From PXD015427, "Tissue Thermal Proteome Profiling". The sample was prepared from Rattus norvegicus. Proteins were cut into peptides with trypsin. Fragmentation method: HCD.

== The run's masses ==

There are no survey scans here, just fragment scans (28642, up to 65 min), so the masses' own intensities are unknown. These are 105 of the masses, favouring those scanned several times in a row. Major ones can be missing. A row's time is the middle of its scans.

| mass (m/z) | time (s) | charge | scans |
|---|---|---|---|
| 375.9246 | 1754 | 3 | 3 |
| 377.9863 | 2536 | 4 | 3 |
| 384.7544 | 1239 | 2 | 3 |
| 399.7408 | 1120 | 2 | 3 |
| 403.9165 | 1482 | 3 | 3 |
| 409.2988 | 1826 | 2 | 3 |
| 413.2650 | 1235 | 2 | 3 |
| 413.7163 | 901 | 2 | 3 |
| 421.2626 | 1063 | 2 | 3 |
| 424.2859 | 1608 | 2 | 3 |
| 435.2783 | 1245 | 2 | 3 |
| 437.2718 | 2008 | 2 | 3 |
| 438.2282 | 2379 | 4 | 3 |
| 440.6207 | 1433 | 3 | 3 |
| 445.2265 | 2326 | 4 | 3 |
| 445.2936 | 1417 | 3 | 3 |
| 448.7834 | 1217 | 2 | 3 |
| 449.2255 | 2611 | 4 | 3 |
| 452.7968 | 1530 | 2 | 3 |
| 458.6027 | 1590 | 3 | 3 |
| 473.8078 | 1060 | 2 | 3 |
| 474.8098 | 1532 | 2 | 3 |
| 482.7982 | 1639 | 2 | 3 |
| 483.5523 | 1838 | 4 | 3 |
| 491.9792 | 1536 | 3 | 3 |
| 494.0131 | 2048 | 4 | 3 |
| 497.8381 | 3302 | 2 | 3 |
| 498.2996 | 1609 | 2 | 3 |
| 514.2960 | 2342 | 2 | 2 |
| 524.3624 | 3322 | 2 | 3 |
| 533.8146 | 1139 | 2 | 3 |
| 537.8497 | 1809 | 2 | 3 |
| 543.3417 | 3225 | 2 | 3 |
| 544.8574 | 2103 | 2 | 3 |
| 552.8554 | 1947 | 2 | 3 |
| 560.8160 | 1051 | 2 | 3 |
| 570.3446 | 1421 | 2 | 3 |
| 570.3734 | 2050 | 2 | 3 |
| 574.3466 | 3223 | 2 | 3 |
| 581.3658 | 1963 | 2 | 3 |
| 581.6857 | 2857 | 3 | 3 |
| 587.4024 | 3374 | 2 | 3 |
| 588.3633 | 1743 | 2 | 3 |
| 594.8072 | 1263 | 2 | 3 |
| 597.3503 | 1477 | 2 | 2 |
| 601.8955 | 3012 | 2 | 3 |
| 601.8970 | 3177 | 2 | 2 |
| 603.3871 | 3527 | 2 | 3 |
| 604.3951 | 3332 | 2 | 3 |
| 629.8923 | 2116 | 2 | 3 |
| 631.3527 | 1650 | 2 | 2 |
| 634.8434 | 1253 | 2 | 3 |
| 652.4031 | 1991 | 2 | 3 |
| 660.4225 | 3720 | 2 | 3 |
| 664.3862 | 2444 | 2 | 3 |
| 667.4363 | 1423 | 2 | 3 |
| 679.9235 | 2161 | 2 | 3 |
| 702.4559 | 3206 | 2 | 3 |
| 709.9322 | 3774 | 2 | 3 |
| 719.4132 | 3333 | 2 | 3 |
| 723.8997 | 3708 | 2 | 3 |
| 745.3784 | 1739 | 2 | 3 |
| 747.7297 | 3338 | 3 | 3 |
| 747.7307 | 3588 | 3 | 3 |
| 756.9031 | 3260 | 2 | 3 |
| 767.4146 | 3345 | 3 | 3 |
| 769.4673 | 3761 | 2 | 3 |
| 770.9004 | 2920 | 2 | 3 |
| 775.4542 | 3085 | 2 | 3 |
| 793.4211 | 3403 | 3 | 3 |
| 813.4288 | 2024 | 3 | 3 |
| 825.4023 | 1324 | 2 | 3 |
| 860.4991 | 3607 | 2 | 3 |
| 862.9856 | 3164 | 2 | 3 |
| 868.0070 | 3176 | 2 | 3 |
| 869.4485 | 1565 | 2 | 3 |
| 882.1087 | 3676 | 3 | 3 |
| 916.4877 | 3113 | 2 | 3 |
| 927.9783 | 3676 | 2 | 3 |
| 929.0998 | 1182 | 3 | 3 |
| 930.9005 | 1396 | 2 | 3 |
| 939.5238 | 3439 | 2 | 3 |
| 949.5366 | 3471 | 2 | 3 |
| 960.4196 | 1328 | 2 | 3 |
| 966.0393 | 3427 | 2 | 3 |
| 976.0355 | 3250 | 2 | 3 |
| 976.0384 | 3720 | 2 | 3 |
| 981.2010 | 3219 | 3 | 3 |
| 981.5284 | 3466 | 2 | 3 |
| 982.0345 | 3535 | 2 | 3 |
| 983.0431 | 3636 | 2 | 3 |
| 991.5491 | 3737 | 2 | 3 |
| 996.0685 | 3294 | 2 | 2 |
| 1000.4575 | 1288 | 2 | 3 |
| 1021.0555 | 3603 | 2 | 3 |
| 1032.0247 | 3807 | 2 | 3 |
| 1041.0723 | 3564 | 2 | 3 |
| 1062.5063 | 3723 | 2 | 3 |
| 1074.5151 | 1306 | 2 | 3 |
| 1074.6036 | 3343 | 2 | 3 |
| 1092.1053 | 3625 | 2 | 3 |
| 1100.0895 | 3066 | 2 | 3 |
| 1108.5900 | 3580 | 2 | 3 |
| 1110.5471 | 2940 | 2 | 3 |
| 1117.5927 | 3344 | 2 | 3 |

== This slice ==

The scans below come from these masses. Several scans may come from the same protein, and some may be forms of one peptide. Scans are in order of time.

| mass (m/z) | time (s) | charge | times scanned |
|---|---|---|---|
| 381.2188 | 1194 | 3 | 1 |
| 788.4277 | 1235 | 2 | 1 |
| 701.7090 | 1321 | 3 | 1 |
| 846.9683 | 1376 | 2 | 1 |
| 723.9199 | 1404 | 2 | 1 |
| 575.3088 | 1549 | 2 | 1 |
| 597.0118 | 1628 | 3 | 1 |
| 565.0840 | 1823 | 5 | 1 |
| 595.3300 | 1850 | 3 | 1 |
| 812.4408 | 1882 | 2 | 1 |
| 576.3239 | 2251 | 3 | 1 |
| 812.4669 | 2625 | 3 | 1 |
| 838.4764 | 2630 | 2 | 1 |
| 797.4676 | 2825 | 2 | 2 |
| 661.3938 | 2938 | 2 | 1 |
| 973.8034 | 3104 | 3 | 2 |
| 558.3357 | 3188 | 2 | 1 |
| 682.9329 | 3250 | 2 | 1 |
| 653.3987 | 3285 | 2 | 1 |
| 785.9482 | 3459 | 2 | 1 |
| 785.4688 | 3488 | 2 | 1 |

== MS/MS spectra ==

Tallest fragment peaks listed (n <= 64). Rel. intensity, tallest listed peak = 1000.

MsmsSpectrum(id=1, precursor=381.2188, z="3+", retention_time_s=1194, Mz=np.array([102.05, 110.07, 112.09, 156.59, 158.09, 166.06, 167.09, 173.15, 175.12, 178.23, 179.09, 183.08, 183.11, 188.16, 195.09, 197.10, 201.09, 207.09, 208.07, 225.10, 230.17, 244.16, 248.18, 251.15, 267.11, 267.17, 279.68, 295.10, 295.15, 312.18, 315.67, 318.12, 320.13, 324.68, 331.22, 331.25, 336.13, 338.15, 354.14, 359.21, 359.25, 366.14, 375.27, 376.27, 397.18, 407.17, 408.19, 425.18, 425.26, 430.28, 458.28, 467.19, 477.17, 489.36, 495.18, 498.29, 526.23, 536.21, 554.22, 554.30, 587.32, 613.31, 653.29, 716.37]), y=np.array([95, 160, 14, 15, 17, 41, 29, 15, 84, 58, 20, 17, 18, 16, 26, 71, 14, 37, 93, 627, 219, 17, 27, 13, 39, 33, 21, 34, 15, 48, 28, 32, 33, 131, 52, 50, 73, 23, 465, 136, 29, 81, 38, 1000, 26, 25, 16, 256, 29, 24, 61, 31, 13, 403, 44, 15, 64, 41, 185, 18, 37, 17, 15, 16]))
Peak labels: 376.27 y1 | 489.36 y2 | 225.10 b2 | 354.14 b3 | 425.18 b4 | 554.22 b5 | 653.29 b6 | 359.25 y1-NH3 | 207.09 b2-H2O | 336.13 b3-H2O | 407.17 b4-H2O | 536.21 b5-H2O | 197.10 a2 | 397.18 a4 | 526.23 a5 | 183.08 int(EA-H2O) | 201.09 int(EA) | 267.11 int(HE) | 320.13 int(HEA-H2O) | 338.15 int(HEA) | 467.19 int(HEAE) | 102.05 immonium E | 110.07 immonium H | 230.17 whole tag
Assignment: SHEAEVLK[+229.1629]
How sure: 99%
Source protein: Stathmin (Stmn1, P13668)

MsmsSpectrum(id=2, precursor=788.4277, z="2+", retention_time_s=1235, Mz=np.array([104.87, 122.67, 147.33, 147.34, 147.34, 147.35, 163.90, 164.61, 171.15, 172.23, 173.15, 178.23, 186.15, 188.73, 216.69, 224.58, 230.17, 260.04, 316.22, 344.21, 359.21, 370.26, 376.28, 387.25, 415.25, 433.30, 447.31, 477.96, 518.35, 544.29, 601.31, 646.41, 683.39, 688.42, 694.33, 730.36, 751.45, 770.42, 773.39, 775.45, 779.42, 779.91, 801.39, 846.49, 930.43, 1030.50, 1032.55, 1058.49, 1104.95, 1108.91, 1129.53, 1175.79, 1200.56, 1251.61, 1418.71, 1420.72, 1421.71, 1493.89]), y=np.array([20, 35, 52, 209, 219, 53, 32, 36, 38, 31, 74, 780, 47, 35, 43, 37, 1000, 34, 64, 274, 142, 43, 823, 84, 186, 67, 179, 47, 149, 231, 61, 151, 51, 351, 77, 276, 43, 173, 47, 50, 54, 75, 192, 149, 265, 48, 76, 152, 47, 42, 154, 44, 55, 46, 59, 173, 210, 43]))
Peak labels: 376.28 y1 | 447.31 y2 | 518.35 y3 | 646.41 y4 | 775.45 y5 | 846.49 y6 | 1032.55 y8 | 344.21 b1 | 415.25 b2 | 544.29 b3 | 601.31 b4 | 730.36 b5 | 801.39 b6 | 930.43 b7 | 1058.49 b8 | 1129.53 b9 | 1200.56 b10 | 316.22 a1 | 387.25 a2 | 1030.50 a8 | 779.42 p-H2O++ | 779.91 p-NH3++ | 230.17 whole tag
Assignment: [+229.1629]-NAEGEAEQAAK[+229.1629]
How sure: 90%
Source protein: Interleukin-1 receptor accessory protein (Il1rap, Q63621)

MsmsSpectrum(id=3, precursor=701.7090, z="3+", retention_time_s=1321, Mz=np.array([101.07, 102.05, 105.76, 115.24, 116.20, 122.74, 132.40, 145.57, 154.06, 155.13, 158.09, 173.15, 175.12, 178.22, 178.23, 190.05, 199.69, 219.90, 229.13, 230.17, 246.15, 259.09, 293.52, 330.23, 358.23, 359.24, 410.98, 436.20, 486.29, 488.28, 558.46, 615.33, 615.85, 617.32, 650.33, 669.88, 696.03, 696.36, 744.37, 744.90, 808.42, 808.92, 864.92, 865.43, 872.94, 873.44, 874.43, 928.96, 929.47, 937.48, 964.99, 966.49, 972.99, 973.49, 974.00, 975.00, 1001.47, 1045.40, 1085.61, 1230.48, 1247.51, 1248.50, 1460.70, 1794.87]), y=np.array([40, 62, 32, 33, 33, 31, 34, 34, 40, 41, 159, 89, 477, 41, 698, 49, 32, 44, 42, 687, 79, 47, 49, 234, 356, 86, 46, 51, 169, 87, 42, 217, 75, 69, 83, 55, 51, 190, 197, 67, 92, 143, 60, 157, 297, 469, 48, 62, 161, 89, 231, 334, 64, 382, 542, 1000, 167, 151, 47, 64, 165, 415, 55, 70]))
Peak labels: 175.12 y1 | 246.15 y2 | 359.24 y3 | 488.28 y4 | 617.32 y5 | 615.85 y8++ | 744.90 y10++ | 873.44 y12++ | 358.23 b1 | 486.29 b2 | 615.33 b3 | 744.37 b4 | 1001.47 b6 | 808.42 b9++ | 872.94 b10++ | 929.47 b11++ | 964.99 b12++ | 158.09 y1-NH3 | 229.13 y2-NH3 | 1085.61 y7-NH3 | 864.92 y12-NH3++ | 330.23 a1 | 696.03 p-NH3+++ | 101.07 immonium Q | 102.05 immonium E | 230.17 whole tag | 808.92 b9++ 13C
Assignment: [+229.1629]-QQEEEQQK[+229.1629]EELAR
How sure: 99%
Source protein: TPX2, microtubule-associated protein homolog (Xenopus laevis) (Predicted), isoform CRA_a (Tpx2, A6KHR8)

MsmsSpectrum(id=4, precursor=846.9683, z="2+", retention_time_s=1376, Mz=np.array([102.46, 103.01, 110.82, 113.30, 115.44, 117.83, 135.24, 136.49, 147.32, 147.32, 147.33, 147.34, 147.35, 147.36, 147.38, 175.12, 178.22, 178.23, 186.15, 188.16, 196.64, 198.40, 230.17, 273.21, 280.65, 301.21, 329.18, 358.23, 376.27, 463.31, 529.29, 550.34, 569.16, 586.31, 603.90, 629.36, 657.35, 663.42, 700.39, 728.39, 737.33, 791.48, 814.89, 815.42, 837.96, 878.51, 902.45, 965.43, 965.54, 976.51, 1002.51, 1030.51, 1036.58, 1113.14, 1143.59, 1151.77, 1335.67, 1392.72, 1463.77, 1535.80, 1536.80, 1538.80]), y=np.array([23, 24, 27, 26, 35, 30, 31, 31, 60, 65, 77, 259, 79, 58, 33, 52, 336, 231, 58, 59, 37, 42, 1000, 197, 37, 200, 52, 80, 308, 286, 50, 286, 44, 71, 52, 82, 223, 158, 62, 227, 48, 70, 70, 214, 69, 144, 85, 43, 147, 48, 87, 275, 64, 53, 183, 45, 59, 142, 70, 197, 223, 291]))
Peak labels: 376.27 y1 | 463.31 y2 | 550.34 y3 | 663.42 y4 | 791.48 y5 | 878.51 y6 | 965.54 y7 | 1036.58 y8 | 1392.72 y14 | 301.21 b1 | 358.23 b2 | 529.29 b5 | 586.31 b6 | 657.35 b7 | 728.39 b8 | 815.42 b9 | 902.45 b10 | 1030.51 b11 | 1143.59 b12 | 273.21 a1 | 629.36 a7 | 700.39 a8 | 1002.51 a11 | 837.96 p-H2O++ | 329.18 int(SQL) | 230.17 whole tag
Assignment: [+229.1629]-AGGGGGAASSQLSSK[+229.1629]
How sure: 99%
Source protein: Centromere protein V (Cenpv, D4A9A3)

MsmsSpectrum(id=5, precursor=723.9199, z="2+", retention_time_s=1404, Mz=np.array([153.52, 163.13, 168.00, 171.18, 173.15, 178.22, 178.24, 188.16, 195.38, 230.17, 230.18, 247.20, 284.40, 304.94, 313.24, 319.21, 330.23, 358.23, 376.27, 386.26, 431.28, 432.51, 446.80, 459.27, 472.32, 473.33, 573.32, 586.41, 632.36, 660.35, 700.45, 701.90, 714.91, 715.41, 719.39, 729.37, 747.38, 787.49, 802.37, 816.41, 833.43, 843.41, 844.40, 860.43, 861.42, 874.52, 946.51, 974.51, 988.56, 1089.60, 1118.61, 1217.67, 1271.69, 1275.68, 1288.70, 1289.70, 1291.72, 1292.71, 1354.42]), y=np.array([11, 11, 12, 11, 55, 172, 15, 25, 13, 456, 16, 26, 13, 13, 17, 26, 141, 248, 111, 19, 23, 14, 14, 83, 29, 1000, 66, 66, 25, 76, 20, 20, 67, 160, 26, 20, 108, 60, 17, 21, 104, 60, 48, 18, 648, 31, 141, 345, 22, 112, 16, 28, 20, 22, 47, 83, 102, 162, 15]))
Peak labels: 376.27 y1 | 473.33 y2 | 586.41 y3 | 700.45 y4 | 787.49 y5 | 874.52 y6 | 988.56 y7 | 1089.60 y8 | 358.23 b1 | 459.27 b2 | 573.32 b3 | 660.35 b4 | 747.38 b5 | 861.42 b6 | 974.51 b7 | 729.37 b5-H2O | 843.41 b6-H2O | 844.40 b6-NH3 | 330.23 a1 | 431.28 a2 | 632.36 a4 | 719.39 a5 | 833.43 a6 | 946.51 a7 | 714.91 p-H2O++ | 715.41 p-NH3++ | 230.17 whole tag
Assignment: [+229.1629]-QTNSSNIPK[+229.1629]
How sure: 99%
Source protein: Thioredoxin domain-containing protein 2 (Txndc2, Q5XHX6)

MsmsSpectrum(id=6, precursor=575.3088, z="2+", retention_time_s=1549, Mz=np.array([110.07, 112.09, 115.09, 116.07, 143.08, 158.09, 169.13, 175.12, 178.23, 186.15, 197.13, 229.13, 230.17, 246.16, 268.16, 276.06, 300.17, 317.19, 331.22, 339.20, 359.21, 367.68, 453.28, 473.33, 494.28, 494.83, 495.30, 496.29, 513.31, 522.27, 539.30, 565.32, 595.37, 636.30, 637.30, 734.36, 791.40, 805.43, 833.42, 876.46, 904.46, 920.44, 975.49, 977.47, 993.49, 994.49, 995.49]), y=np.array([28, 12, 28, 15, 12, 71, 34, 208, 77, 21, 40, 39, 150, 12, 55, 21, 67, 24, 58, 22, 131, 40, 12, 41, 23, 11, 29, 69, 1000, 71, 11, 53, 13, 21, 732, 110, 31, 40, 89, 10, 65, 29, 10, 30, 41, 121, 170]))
Peak labels: 175.12 y1 | 246.16 y2 | 317.19 y3 | 513.31 y5 | 791.40 y7 | 359.21 b1 | 522.27 b2 | 637.30 b3 | 734.36 b4 | 833.42 b5 | 904.46 b6 | 975.49 b7 | 158.09 y1-NH3 | 229.13 y2-NH3 | 300.17 y3-NH3 | 496.29 y5-NH3 | 331.22 a1 | 494.28 a2 | 805.43 a5 | 876.46 a6 | 115.09 int(AA-CO) | 143.08 int(AA) | 169.13 int(PV-CO) | 197.13 int(PV) | 268.16 int(PVA) | 339.20 int(PVAA) | 112.09 immonium R-NH3 | 230.17 whole tag
Assignment: [+229.1629]-EYDPVAAR
How sure: 99%
Source protein: Microtubule-associated protein RP/EB family member 1 (Mapre1, Q66HR2)

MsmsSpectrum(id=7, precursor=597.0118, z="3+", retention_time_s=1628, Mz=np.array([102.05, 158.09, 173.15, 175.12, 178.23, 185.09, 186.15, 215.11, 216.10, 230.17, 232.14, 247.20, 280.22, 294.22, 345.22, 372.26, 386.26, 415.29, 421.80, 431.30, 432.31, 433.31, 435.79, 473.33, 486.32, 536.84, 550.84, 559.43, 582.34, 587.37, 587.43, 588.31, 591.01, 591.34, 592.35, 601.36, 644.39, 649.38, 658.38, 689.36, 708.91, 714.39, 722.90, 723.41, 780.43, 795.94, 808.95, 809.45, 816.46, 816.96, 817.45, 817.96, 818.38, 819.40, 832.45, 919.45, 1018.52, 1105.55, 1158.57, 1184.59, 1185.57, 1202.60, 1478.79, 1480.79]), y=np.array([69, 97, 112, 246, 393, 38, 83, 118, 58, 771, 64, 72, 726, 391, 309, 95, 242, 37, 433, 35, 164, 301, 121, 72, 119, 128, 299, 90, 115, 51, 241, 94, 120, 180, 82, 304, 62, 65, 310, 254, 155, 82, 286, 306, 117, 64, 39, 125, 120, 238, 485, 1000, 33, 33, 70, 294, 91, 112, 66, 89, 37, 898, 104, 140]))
Peak labels: 175.12 y1 | 232.14 y2 | 345.22 y3 | 588.31 y5 | 689.36 y6 | 919.45 y8 | 1018.52 y9 | 1105.55 y10 | 1202.60 y11 | 587.43 b1 | 294.22 b1++ | 386.26 b3++ | 435.79 b4++ | 486.32 b5++ | 550.84 b6++ | 601.36 b7++ | 658.38 b8++ | 722.90 b9++ | 158.09 y1-NH3 | 215.11 y2-NH3 | 1184.59 y11-H2O | 1185.57 y11-NH3 | 592.35 b7-H2O++ | 649.38 b8-H2O++ | 714.39 b9-NH3++ | 559.43 a1 | 591.01 p-H2O+++ | 591.34 p-NH3+++ | 185.09 int(PS) | 216.10 int(TN) | 102.05 immonium E | 230.17 whole tag | 723.41 b9++ 13C
Assignment: [+229.1629]-K[+229.1629]PSVTETNELGR
How sure: 99%
Source protein: Nucleoporin like 1, isoform CRA_b (Nup58, A6K693)

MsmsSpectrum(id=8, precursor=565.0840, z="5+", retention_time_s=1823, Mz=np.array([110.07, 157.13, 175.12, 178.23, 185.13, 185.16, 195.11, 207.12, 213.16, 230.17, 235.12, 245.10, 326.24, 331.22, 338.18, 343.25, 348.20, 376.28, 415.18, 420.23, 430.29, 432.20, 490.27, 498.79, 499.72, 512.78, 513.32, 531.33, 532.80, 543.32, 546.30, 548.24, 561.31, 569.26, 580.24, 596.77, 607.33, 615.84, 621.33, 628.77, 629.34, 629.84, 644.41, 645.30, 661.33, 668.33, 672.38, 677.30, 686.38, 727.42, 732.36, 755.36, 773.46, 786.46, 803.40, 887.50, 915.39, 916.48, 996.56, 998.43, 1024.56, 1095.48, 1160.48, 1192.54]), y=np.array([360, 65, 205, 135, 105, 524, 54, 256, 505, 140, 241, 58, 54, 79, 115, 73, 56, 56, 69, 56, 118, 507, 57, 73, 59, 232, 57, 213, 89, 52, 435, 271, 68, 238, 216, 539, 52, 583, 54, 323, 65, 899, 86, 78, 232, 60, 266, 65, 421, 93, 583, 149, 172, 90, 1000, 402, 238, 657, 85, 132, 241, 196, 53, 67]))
Peak labels: 175.12 y1 | 432.20 y3 | 569.26 y4 | 668.33 y5 | 755.36 y6 | 915.39 y7 | 580.24 y9++ | 628.77 y10++ | 677.30 y11++ | 331.22 b1 | 430.29 b2 | 531.33 b3 | 644.41 b4 | 773.46 b5 | 887.50 b6 | 1024.56 b7 | 512.78 b7++ | 561.31 b8++ | 629.84 b9++ | 420.23 b9+++ | 686.38 b10++ | 490.27 b11+++ | 415.18 y3-NH3 | 998.43 y8-CH4SO | 1095.48 y9-CH4SO | 548.24 y9-CH4SO++ | 1192.54 y10-CH4SO | 596.77 y10-CH4SO++ | 645.30 y11-CH4SO++ | 513.32 b3-H2O | 621.33 b9-NH3++ | 996.56 a7 | 195.11 int(PP) | 207.12 int(HP-CO) | 235.12 int(HP) | 245.10 int(PM[+15.9949]) | 348.20 int(PHL) | 110.07 immonium H | 230.17 whole tag
Assignment: [+229.1629]-TVTIENHPHLPPPPM[+15.9949]C[+57.0215]SVHPC[+57.0215]R
How sure: 99%
Source protein: Ubiquitin-like-conjugating enzyme ATG3 (Atg3, Q6AZ50)

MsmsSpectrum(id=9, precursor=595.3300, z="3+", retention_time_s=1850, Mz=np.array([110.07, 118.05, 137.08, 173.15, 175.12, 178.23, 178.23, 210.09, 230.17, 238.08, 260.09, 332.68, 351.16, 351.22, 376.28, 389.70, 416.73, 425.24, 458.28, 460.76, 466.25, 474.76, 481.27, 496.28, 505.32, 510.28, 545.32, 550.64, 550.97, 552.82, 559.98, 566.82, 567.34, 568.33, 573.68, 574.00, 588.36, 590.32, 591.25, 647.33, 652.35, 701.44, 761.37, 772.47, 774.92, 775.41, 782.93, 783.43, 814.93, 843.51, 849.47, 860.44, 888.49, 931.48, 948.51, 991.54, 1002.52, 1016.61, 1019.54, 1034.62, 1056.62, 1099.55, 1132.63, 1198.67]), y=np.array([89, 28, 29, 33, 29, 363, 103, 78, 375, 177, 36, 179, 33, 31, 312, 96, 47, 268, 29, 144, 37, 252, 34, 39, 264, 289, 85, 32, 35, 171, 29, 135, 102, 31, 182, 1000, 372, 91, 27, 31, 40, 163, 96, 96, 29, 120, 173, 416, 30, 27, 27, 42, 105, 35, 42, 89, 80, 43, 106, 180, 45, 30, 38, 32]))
Peak labels: 376.28 y1 | 505.32 y2 | 652.35 y3 | 332.68 b3++ | 389.70 b4++ | 948.51 b6 | 474.76 b6++ | 1019.54 b7 | 510.28 b7++ | 1132.63 b8 | 566.82 b8++ | 588.36 y3-CH4SO | 701.44 y4-CH4SO | 772.47 y5-CH4SO | 843.51 y6-CH4SO | 1056.62 y8-CH4SO | 647.33 b3-NH3 | 761.37 b4-NH3 | 860.44 b5-NH3 | 931.48 b6-NH3 | 466.25 b6-NH3++ | 1002.52 b7-NH3 | 991.54 a7 | 574.00 p-CH4SO+++ | 230.17 whole tag
Assignment: [+229.1629]-YRDNVAALM[+15.9949]EK[+229.1629]
How sure: 99%
Source protein: non-specific serine/threonine protein kinase (Vrk1, A0A8I5XW39)

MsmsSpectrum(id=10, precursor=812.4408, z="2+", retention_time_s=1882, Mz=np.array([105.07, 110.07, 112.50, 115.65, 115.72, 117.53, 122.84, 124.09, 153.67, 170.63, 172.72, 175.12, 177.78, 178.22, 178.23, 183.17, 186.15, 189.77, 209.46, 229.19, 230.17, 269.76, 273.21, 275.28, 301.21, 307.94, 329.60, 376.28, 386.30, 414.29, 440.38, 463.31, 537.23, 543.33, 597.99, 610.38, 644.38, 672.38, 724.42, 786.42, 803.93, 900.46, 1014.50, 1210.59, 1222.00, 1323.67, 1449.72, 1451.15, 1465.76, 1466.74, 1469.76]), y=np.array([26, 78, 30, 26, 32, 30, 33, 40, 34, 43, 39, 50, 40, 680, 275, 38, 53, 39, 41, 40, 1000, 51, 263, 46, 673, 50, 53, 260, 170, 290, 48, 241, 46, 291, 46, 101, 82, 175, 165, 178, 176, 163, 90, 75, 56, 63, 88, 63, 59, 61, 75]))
Peak labels: 376.28 y1 | 463.31 y2 | 610.38 y3 | 724.42 y4 | 1210.59 y8 | 1323.67 y9 | 301.21 b1 | 414.29 b2 | 543.33 b3 | 672.38 b4 | 786.42 b5 | 900.46 b6 | 1014.50 b7 | 273.21 a1 | 386.30 a2 | 644.38 a4 | 803.93 p-NH3++ | 230.17 whole tag
Assignment: [+229.1629]-AIEENNNFSK[+229.1629]
How sure: 90%
Lower-ranked matches: [+229.1629]-ALEENNNFSK[+229.1629] (prob. 5%)
The sequence fits with Ile and with Leu.
Source protein: Stathmin (Stmn1, P13668) (or a close relative)

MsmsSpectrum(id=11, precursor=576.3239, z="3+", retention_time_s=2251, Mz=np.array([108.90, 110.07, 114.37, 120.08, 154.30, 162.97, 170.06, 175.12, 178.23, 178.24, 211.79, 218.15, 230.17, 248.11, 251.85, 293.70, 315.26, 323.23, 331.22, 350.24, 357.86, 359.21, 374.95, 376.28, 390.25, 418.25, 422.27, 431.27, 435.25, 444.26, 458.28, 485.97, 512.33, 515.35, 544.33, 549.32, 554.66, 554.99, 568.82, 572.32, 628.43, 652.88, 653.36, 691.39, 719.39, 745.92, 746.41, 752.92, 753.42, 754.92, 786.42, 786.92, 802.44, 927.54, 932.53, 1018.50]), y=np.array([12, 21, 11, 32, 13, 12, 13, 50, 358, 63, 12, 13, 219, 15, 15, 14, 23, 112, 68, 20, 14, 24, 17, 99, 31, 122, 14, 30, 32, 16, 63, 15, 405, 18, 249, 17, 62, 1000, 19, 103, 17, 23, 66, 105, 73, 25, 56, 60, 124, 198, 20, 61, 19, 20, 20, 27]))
Peak labels: 376.28 y1 | 323.23 y3++ | 431.27 y5++ | 359.21 b1 | 458.28 b2 | 572.32 b3 | 719.39 b4 | 515.35 y2-NH3 | 628.43 y3-NH3 | 422.27 y5-H2O++ | 331.22 a1 | 544.33 a3 | 691.39 a4 | 554.99 p-CH4SO+++ | 120.08 immonium F | 230.17 whole tag
Assignment: [+229.1629]-EVNFM[+15.9949]SELRK[+229.1629]
How sure: 85%
Lower-ranked matches: anything else (prob. 15%)
Source protein: TPX2, microtubule-associated protein homolog (Xenopus laevis) (Predicted), isoform CRA_a (Tpx2, A6KHR8)

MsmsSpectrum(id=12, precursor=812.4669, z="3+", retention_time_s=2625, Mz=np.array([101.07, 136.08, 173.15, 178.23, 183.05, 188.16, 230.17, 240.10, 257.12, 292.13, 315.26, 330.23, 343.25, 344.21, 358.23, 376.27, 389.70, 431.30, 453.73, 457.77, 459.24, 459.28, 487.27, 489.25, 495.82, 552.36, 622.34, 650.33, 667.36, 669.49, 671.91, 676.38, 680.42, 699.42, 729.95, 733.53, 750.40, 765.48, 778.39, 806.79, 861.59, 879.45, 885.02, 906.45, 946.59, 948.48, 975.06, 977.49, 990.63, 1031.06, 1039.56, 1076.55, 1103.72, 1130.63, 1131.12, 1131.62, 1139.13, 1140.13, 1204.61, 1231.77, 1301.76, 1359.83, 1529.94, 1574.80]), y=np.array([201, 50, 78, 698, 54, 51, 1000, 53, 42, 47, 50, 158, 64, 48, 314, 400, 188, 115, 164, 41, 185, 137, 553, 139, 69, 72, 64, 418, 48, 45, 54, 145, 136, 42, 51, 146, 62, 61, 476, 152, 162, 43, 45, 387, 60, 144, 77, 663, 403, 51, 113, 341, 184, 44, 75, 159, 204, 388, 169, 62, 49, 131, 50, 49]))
Peak labels: 376.27 y1 | 733.53 y2 | 861.59 y3 | 431.30 y3++ | 990.63 y4 | 495.82 y4++ | 1103.72 y5 | 552.36 y5++ | 1231.77 y6 | 1359.83 y7 | 680.42 y7++ | 729.95 y8++ | 1529.94 y9 | 765.48 y9++ | 975.06 y12++ | 358.23 b1 | 487.27 b2 | 650.33 b3 | 778.39 b4 | 906.45 b5 | 977.49 b6 | 1076.55 b7 | 1204.61 b8 | 1574.80 b11 | 671.91 y7-NH3++ | 885.02 y11-NH3++ | 330.23 a1 | 459.28 a2 | 622.34 a3 | 750.40 a4 | 806.79 p-NH3+++ | 257.12 int(QQ) | 292.13 int(YQ) | 101.07 immonium Q | 136.08 immonium Y | 230.17 whole tag
Assignment: [+229.1629]-QEYQQAVQQLEQK[+229.1629]K[+229.1629]
How sure: 99%
Source protein: Nucleobindin-2 (Nucb2, Q9JI85)

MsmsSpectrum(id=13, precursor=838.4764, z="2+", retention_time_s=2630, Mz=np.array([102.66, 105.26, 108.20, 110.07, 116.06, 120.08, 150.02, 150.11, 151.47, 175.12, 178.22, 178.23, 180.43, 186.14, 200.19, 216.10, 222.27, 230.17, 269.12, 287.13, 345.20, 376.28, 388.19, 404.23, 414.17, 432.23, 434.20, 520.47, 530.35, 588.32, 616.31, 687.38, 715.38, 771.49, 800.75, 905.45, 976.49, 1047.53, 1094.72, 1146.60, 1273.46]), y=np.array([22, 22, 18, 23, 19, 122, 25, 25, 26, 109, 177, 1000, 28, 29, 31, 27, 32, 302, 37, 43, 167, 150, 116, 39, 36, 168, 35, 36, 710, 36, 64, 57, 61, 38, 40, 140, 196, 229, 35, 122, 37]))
Peak labels: 376.28 y1 | 530.35 y3 | 771.49 y6 | 345.20 b1 | 432.23 b2 | 616.31 b4 | 715.38 b5 | 905.45 b6 | 976.49 b7 | 1047.53 b8 | 1146.60 b9 | 404.23 a2 | 588.32 a4 | 687.38 a5 | 230.17 whole tag
Assignment: [+229.1629]-DSPSVW[+3.9949]AAVPGK[+229.1629]
How sure: 90%
Source protein: Profilin-1 (Pfn1, P62963)

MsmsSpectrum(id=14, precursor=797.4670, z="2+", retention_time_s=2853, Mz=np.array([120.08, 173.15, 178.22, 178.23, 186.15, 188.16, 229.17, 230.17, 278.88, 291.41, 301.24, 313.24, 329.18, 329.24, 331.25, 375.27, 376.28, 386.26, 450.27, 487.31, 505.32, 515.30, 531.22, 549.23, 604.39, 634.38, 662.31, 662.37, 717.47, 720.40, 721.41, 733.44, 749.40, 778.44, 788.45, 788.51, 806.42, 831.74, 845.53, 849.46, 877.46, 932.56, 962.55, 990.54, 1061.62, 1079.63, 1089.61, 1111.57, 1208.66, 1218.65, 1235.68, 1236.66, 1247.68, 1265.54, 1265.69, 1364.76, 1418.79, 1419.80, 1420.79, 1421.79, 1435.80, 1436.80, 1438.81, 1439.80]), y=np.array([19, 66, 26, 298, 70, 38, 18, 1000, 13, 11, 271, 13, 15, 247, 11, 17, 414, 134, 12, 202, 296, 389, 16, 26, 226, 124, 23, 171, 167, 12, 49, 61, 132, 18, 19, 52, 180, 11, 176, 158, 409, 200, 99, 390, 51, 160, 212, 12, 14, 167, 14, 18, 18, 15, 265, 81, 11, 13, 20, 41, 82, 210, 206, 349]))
Peak labels: 376.28 y1 | 505.32 y2 | 604.39 y3 | 717.47 y4 | 788.51 y5 | 845.53 y6 | 932.56 y7 | 1079.63 y8 | 1265.69 y10 | 329.24 b1 | 386.26 b2 | 515.30 b3 | 662.37 b4 | 749.40 b5 | 806.42 b6 | 877.46 b7 | 990.54 b8 | 1089.61 b9 | 1218.65 b10 | 1061.62 y8-H2O | 1247.68 y10-H2O | 301.24 a1 | 487.31 a3 | 634.38 a4 | 721.41 a5 | 849.46 a7 | 962.55 a8 | 329.18 int(SGAL) | 120.08 immonium F | 230.17 whole tag
Assignment: [+229.1629]-VGEFSGALVEK[+229.1629]
How sure: 99%
Source protein: Thioredoxin domain-containing protein 2 (Txndc2, Q5XHX6)

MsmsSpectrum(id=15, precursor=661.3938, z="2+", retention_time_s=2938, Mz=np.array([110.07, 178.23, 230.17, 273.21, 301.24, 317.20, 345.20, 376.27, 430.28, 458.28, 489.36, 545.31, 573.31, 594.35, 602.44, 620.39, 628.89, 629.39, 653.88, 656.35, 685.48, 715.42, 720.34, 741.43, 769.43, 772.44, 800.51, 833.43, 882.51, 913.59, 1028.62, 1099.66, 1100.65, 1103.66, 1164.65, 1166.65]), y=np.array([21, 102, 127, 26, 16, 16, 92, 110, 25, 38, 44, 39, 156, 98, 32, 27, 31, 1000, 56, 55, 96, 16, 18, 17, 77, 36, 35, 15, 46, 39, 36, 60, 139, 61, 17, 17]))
Peak labels: 376.27 y1 | 489.36 y2 | 602.44 y3 | 345.20 b1 | 458.28 b2 | 573.31 b3 | 720.34 b4 | 833.43 b5 | 685.48 y4-CH4SO | 800.51 y5-CH4SO | 913.59 y6-CH4SO | 656.35 b4-CH4SO | 769.43 b5-CH4SO | 882.51 b6-CH4SO | 317.20 a1 | 430.28 a2 | 545.31 a3 | 629.39 p-CH4SO++ | 230.17 whole tag
Assignment: [+229.1629]-DLDM[+15.9949]LIK[+229.1629]
How sure: 99%
Source protein: Nucleobindin-2 (Nucb2, Q9JI85)

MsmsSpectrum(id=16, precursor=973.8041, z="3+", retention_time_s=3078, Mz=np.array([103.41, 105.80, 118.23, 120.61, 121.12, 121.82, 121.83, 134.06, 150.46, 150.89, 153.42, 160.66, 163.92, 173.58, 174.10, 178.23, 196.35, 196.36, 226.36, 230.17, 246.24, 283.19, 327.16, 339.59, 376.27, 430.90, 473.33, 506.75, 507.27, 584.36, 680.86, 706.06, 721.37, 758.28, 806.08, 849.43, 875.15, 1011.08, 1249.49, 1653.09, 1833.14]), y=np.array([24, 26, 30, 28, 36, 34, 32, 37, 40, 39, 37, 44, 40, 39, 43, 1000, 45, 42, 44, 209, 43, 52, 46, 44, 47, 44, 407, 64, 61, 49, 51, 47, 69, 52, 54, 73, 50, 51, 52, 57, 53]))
Peak labels: 376.27 y1 | 473.33 y2 | 507.27 b2 | 721.37 b4 | 849.43 b5 | 584.36 y3-NH3 | 230.17 whole tag
Assignment: [+229.1629]-NYVDQYSEVAVQMM[+15.9949]M[+15.9949]HMQPK[+229.1629]
How sure: 20%
Lower-ranked matches: [+229.1629]-NYVDQYSEVAVQM[+15.9949]MM[+15.9949]HMQPK[+229.1629] (prob. 20%); [+229.1629]-NYVDQYSEVAVQM[+15.9949]M[+15.9949]MHMQPK[+229.1629] (prob. 15%); [+229.1629]-NYVDQYSEVAVQMMM[+15.9949]HM[+15.9949]QPK[+229.1629] (prob. 15%); anything else (prob. 30%)
Localization is not certain.
Source protein: Prosaposin (Psap, P10960), if the peptide is right

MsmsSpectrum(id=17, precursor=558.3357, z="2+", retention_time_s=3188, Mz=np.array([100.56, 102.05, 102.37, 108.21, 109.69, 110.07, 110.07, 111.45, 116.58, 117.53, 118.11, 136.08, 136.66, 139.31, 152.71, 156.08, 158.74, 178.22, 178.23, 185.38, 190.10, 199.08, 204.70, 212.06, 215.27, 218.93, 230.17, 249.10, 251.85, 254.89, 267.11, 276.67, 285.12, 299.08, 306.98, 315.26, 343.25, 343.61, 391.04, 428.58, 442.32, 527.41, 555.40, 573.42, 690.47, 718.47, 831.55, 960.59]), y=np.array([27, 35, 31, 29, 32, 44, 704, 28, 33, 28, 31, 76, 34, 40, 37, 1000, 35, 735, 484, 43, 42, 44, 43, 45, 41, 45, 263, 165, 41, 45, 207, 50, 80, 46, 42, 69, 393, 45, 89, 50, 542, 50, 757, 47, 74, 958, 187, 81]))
Peak labels: 156.08 y1 | 285.12 y2 | 343.25 b1 | 442.32 b2 | 555.40 b3 | 718.47 b4 | 831.55 b5 | 960.59 b6 | 267.11 y2-H2O | 315.26 a1 | 527.41 a3 | 690.47 a4 | 102.05 immonium E | 110.07 immonium H | 136.08 immonium Y | 230.17 whole tag
Assignment: [+229.1629]-LVIYLEH
How sure: 98%
Source protein: Prosaposin (Psap, P10960)

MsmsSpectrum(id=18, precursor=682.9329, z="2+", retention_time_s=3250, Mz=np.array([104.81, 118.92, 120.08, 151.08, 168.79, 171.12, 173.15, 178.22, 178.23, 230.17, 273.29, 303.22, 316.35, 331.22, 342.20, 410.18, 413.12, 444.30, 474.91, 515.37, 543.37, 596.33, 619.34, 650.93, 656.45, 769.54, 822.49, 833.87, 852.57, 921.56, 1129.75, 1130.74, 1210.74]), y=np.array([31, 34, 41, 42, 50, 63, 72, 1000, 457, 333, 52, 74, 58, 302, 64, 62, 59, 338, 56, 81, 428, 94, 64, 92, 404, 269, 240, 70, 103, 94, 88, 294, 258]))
Peak labels: 596.33 y3 | 822.49 y5 | 921.56 y6 | 331.22 b1 | 444.30 b2 | 543.37 b3 | 656.45 b4 | 769.54 b5 | 303.22 a1 | 515.37 a3 | 230.17 whole tag
Assignment: [+229.1629]-TLVLLM[+31.9898]GK[+229.1629]
How sure: 90%
Source protein: Profilin-1 (Pfn1, P62963)

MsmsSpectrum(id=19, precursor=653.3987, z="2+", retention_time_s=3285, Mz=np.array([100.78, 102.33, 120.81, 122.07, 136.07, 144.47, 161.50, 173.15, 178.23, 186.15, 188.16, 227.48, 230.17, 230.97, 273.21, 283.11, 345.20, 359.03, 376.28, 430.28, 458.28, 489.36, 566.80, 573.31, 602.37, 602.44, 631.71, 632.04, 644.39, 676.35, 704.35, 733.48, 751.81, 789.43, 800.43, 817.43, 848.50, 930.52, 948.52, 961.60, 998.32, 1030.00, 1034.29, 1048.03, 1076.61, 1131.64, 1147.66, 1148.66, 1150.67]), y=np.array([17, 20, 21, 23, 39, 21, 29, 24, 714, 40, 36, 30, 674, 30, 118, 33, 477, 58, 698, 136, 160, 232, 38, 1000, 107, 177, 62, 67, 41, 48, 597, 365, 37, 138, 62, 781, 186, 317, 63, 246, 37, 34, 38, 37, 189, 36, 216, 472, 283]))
Against scan 15, this peptide measures about 15.99 Da lighter. The peaks in common include scan 15's b1, b2, b3, y1, y2 and y3. Moved by the same mass: scan 15's b4 to 704.35, b5 to 817.43.
Peak labels: 376.28 y1 | 489.36 y2 | 602.44 y3 | 733.48 y4 | 848.50 y5 | 961.60 y6 | 345.20 b1 | 458.28 b2 | 573.31 b3 | 704.35 b4 | 817.43 b5 | 930.52 b6 | 430.28 a2 | 676.35 a4 | 789.43 a5 | 644.39 p-H2O++ | 230.17 whole tag
Assignment: [+229.1629]-DLDMLIK[+229.1629]
How sure: 98%
Source protein: Nucleobindin-2 (Nucb2, Q9JI85)

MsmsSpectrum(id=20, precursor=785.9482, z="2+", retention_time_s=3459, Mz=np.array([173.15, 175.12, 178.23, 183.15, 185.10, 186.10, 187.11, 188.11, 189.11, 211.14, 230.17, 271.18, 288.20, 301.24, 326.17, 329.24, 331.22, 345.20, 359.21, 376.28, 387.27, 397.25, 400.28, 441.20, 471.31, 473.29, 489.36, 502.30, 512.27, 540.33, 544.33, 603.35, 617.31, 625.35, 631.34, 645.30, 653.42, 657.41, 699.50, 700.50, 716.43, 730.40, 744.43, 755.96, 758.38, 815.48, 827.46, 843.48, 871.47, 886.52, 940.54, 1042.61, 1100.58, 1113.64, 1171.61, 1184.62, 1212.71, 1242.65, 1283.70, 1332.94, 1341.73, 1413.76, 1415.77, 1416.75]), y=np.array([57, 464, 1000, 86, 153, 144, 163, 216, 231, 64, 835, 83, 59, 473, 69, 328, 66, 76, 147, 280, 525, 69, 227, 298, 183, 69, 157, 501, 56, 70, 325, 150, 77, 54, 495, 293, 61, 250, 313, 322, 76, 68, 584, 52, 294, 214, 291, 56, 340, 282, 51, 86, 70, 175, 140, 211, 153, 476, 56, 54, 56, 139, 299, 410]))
Peak labels: 175.12 y1 | 288.20 y2 | 387.27 y3 | 502.30 y4 | 827.46 y7 | 940.54 y8 | 1100.58 y9 | 1171.61 y10 | 1242.65 y11 | 329.24 b1 | 400.28 b2 | 471.31 b3 | 631.34 b4 | 744.43 b5 | 1184.62 b9 | 271.18 y2-NH3 | 301.24 a1 | 603.35 a4 | 716.43 a5 | 326.17 int(PID) | 441.20 int(PIDD) | 230.17 whole tag
Assignment: [+229.1629]-VAAC[+57.0215]LPIDDVLR
How sure: 99%
Source protein: Protein cereblon (Crbn, Q56AP7)

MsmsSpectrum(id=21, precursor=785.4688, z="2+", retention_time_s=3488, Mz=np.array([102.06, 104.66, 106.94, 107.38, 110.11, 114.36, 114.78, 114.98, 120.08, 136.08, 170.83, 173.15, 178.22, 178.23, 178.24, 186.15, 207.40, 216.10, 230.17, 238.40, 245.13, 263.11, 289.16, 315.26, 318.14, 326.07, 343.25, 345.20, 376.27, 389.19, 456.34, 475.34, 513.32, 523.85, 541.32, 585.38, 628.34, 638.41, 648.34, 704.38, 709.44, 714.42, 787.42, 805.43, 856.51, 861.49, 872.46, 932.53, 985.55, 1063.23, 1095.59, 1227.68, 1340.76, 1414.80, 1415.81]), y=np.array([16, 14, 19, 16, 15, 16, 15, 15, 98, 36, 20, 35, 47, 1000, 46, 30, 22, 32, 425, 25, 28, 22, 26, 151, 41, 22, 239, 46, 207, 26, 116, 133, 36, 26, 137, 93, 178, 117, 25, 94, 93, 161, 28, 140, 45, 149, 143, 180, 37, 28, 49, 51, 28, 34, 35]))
Peak labels: 376.27 y1 | 475.34 y2 | 638.41 y3 | 709.44 y4 | 856.51 y5 | 985.55 y6 | 1227.68 y8 | 343.25 b1 | 456.34 b2 | 585.38 b3 | 714.42 b4 | 861.49 b5 | 932.53 b6 | 1095.59 b7 | 315.26 a1 | 120.08 immonium F | 136.08 immonium Y | 230.17 whole tag
Assignment: [+229.1629]-IIEEFAYVK[+229.1629]
How sure: 99%
Source protein: Cytochrome P450 2U1 (Cyp2u1, Q4V8D1)

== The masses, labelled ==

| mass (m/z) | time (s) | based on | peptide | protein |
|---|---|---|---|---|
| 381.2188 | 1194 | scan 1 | SHEAEVLK[+229.1629] | Stmn1 |
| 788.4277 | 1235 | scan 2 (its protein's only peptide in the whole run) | [+229.1629]-NAEGEAEQAAK[+229.1629] | Il1rap (rests on one peptide) |
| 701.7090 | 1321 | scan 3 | [+229.1629]-QQEEEQQK[+229.1629]EELAR | Tpx2 |
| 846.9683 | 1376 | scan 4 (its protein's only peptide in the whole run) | [+229.1629]-AGGGGGAASSQLSSK[+229.1629] | Cenpv (rests on one peptide) |
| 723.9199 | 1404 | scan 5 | [+229.1629]-QTNSSNIPK[+229.1629] | Txndc2 |
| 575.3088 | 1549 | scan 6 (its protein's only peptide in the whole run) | [+229.1629]-EYDPVAAR | Mapre1 (rests on one peptide) |
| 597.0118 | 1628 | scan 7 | [+229.1629]-K[+229.1629]PSVTETNELGR | Nup58 |
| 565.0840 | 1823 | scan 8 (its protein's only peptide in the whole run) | [+229.1629]-TVTIENHPHLPPPPM[+15.9949]C[+57.0215]SVHPC[+57.0215]R | Atg3 (rests on one peptide) |
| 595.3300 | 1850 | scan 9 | [+229.1629]-YRDNVAALM[+15.9949]EK[+229.1629] | Vrk1 |
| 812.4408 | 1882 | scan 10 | [+229.1629]-AIEENNNFSK[+229.1629] | Stmn1 (or a close relative) |
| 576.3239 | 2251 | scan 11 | [+229.1629]-EVNFM[+15.9949]SELRK[+229.1629] | Tpx2 |
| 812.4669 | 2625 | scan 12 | [+229.1629]-QEYQQAVQQLEQK[+229.1629]K[+229.1629] | Nucb2 |
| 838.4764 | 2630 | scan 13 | [+229.1629]-DSPSVW[+3.9949]AAVPGK[+229.1629] | Pfn1 |
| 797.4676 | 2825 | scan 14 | [+229.1629]-VGEFSGALVEK[+229.1629] | Txndc2 |
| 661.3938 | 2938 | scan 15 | [+229.1629]-DLDM[+15.9949]LIK[+229.1629] | Nucb2 |
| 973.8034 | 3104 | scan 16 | [+229.1629]-NYVDQYSEVAVQMM[+15.9949]M[+15.9949]HMQPK[+229.1629] (only a guess) | Psap, if the peptide is right |
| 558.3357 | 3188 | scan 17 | [+229.1629]-LVIYLEH | Psap |
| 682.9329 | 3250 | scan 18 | [+229.1629]-TLVLLM[+31.9898]GK[+229.1629] | Pfn1 |
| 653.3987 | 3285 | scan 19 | [+229.1629]-DLDMLIK[+229.1629] | Nucb2 |
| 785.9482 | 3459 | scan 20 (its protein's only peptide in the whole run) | [+229.1629]-VAAC[+57.0215]LPIDDVLR | Crbn (rests on one peptide) |
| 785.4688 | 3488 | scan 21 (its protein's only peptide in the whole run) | [+229.1629]-IIEEFAYVK[+229.1629] | Cyp2u1 (rests on one peptide) |

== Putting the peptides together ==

- Scans 1 and 10: 2 peptides of Stathmin (Stmn1, P13668). These scans cover residues 63-70 and 86-95 of its 149 residues. 1 of the peptides could also come from a close relative.
- Scans 3 and 11: 2 peptides of TPX2, microtubule-associated protein homolog (Xenopus laevis) (Predicted), isoform CRA_a (Tpx2, A6KHR8). These scans cover residues 280-289 and 692-704 of its 744 residues.
- Scans 5 and 14: 2 peptides of Thioredoxin domain-containing protein 2 (Txndc2, Q5XHX6). These scans cover residues 119-127 and 531-541 of its 550 residues.
- Scans 12, 15 and 19: 2 peptides of Nucleobindin-2 (Nucb2, Q9JI85). These scans cover residues 154-160 and 387-400 of its 420 residues.
- Scans 13 and 18: 2 peptides of Profilin-1 (Pfn1, P62963). These scans cover residues 27-38 and 109-116 of its 140 residues.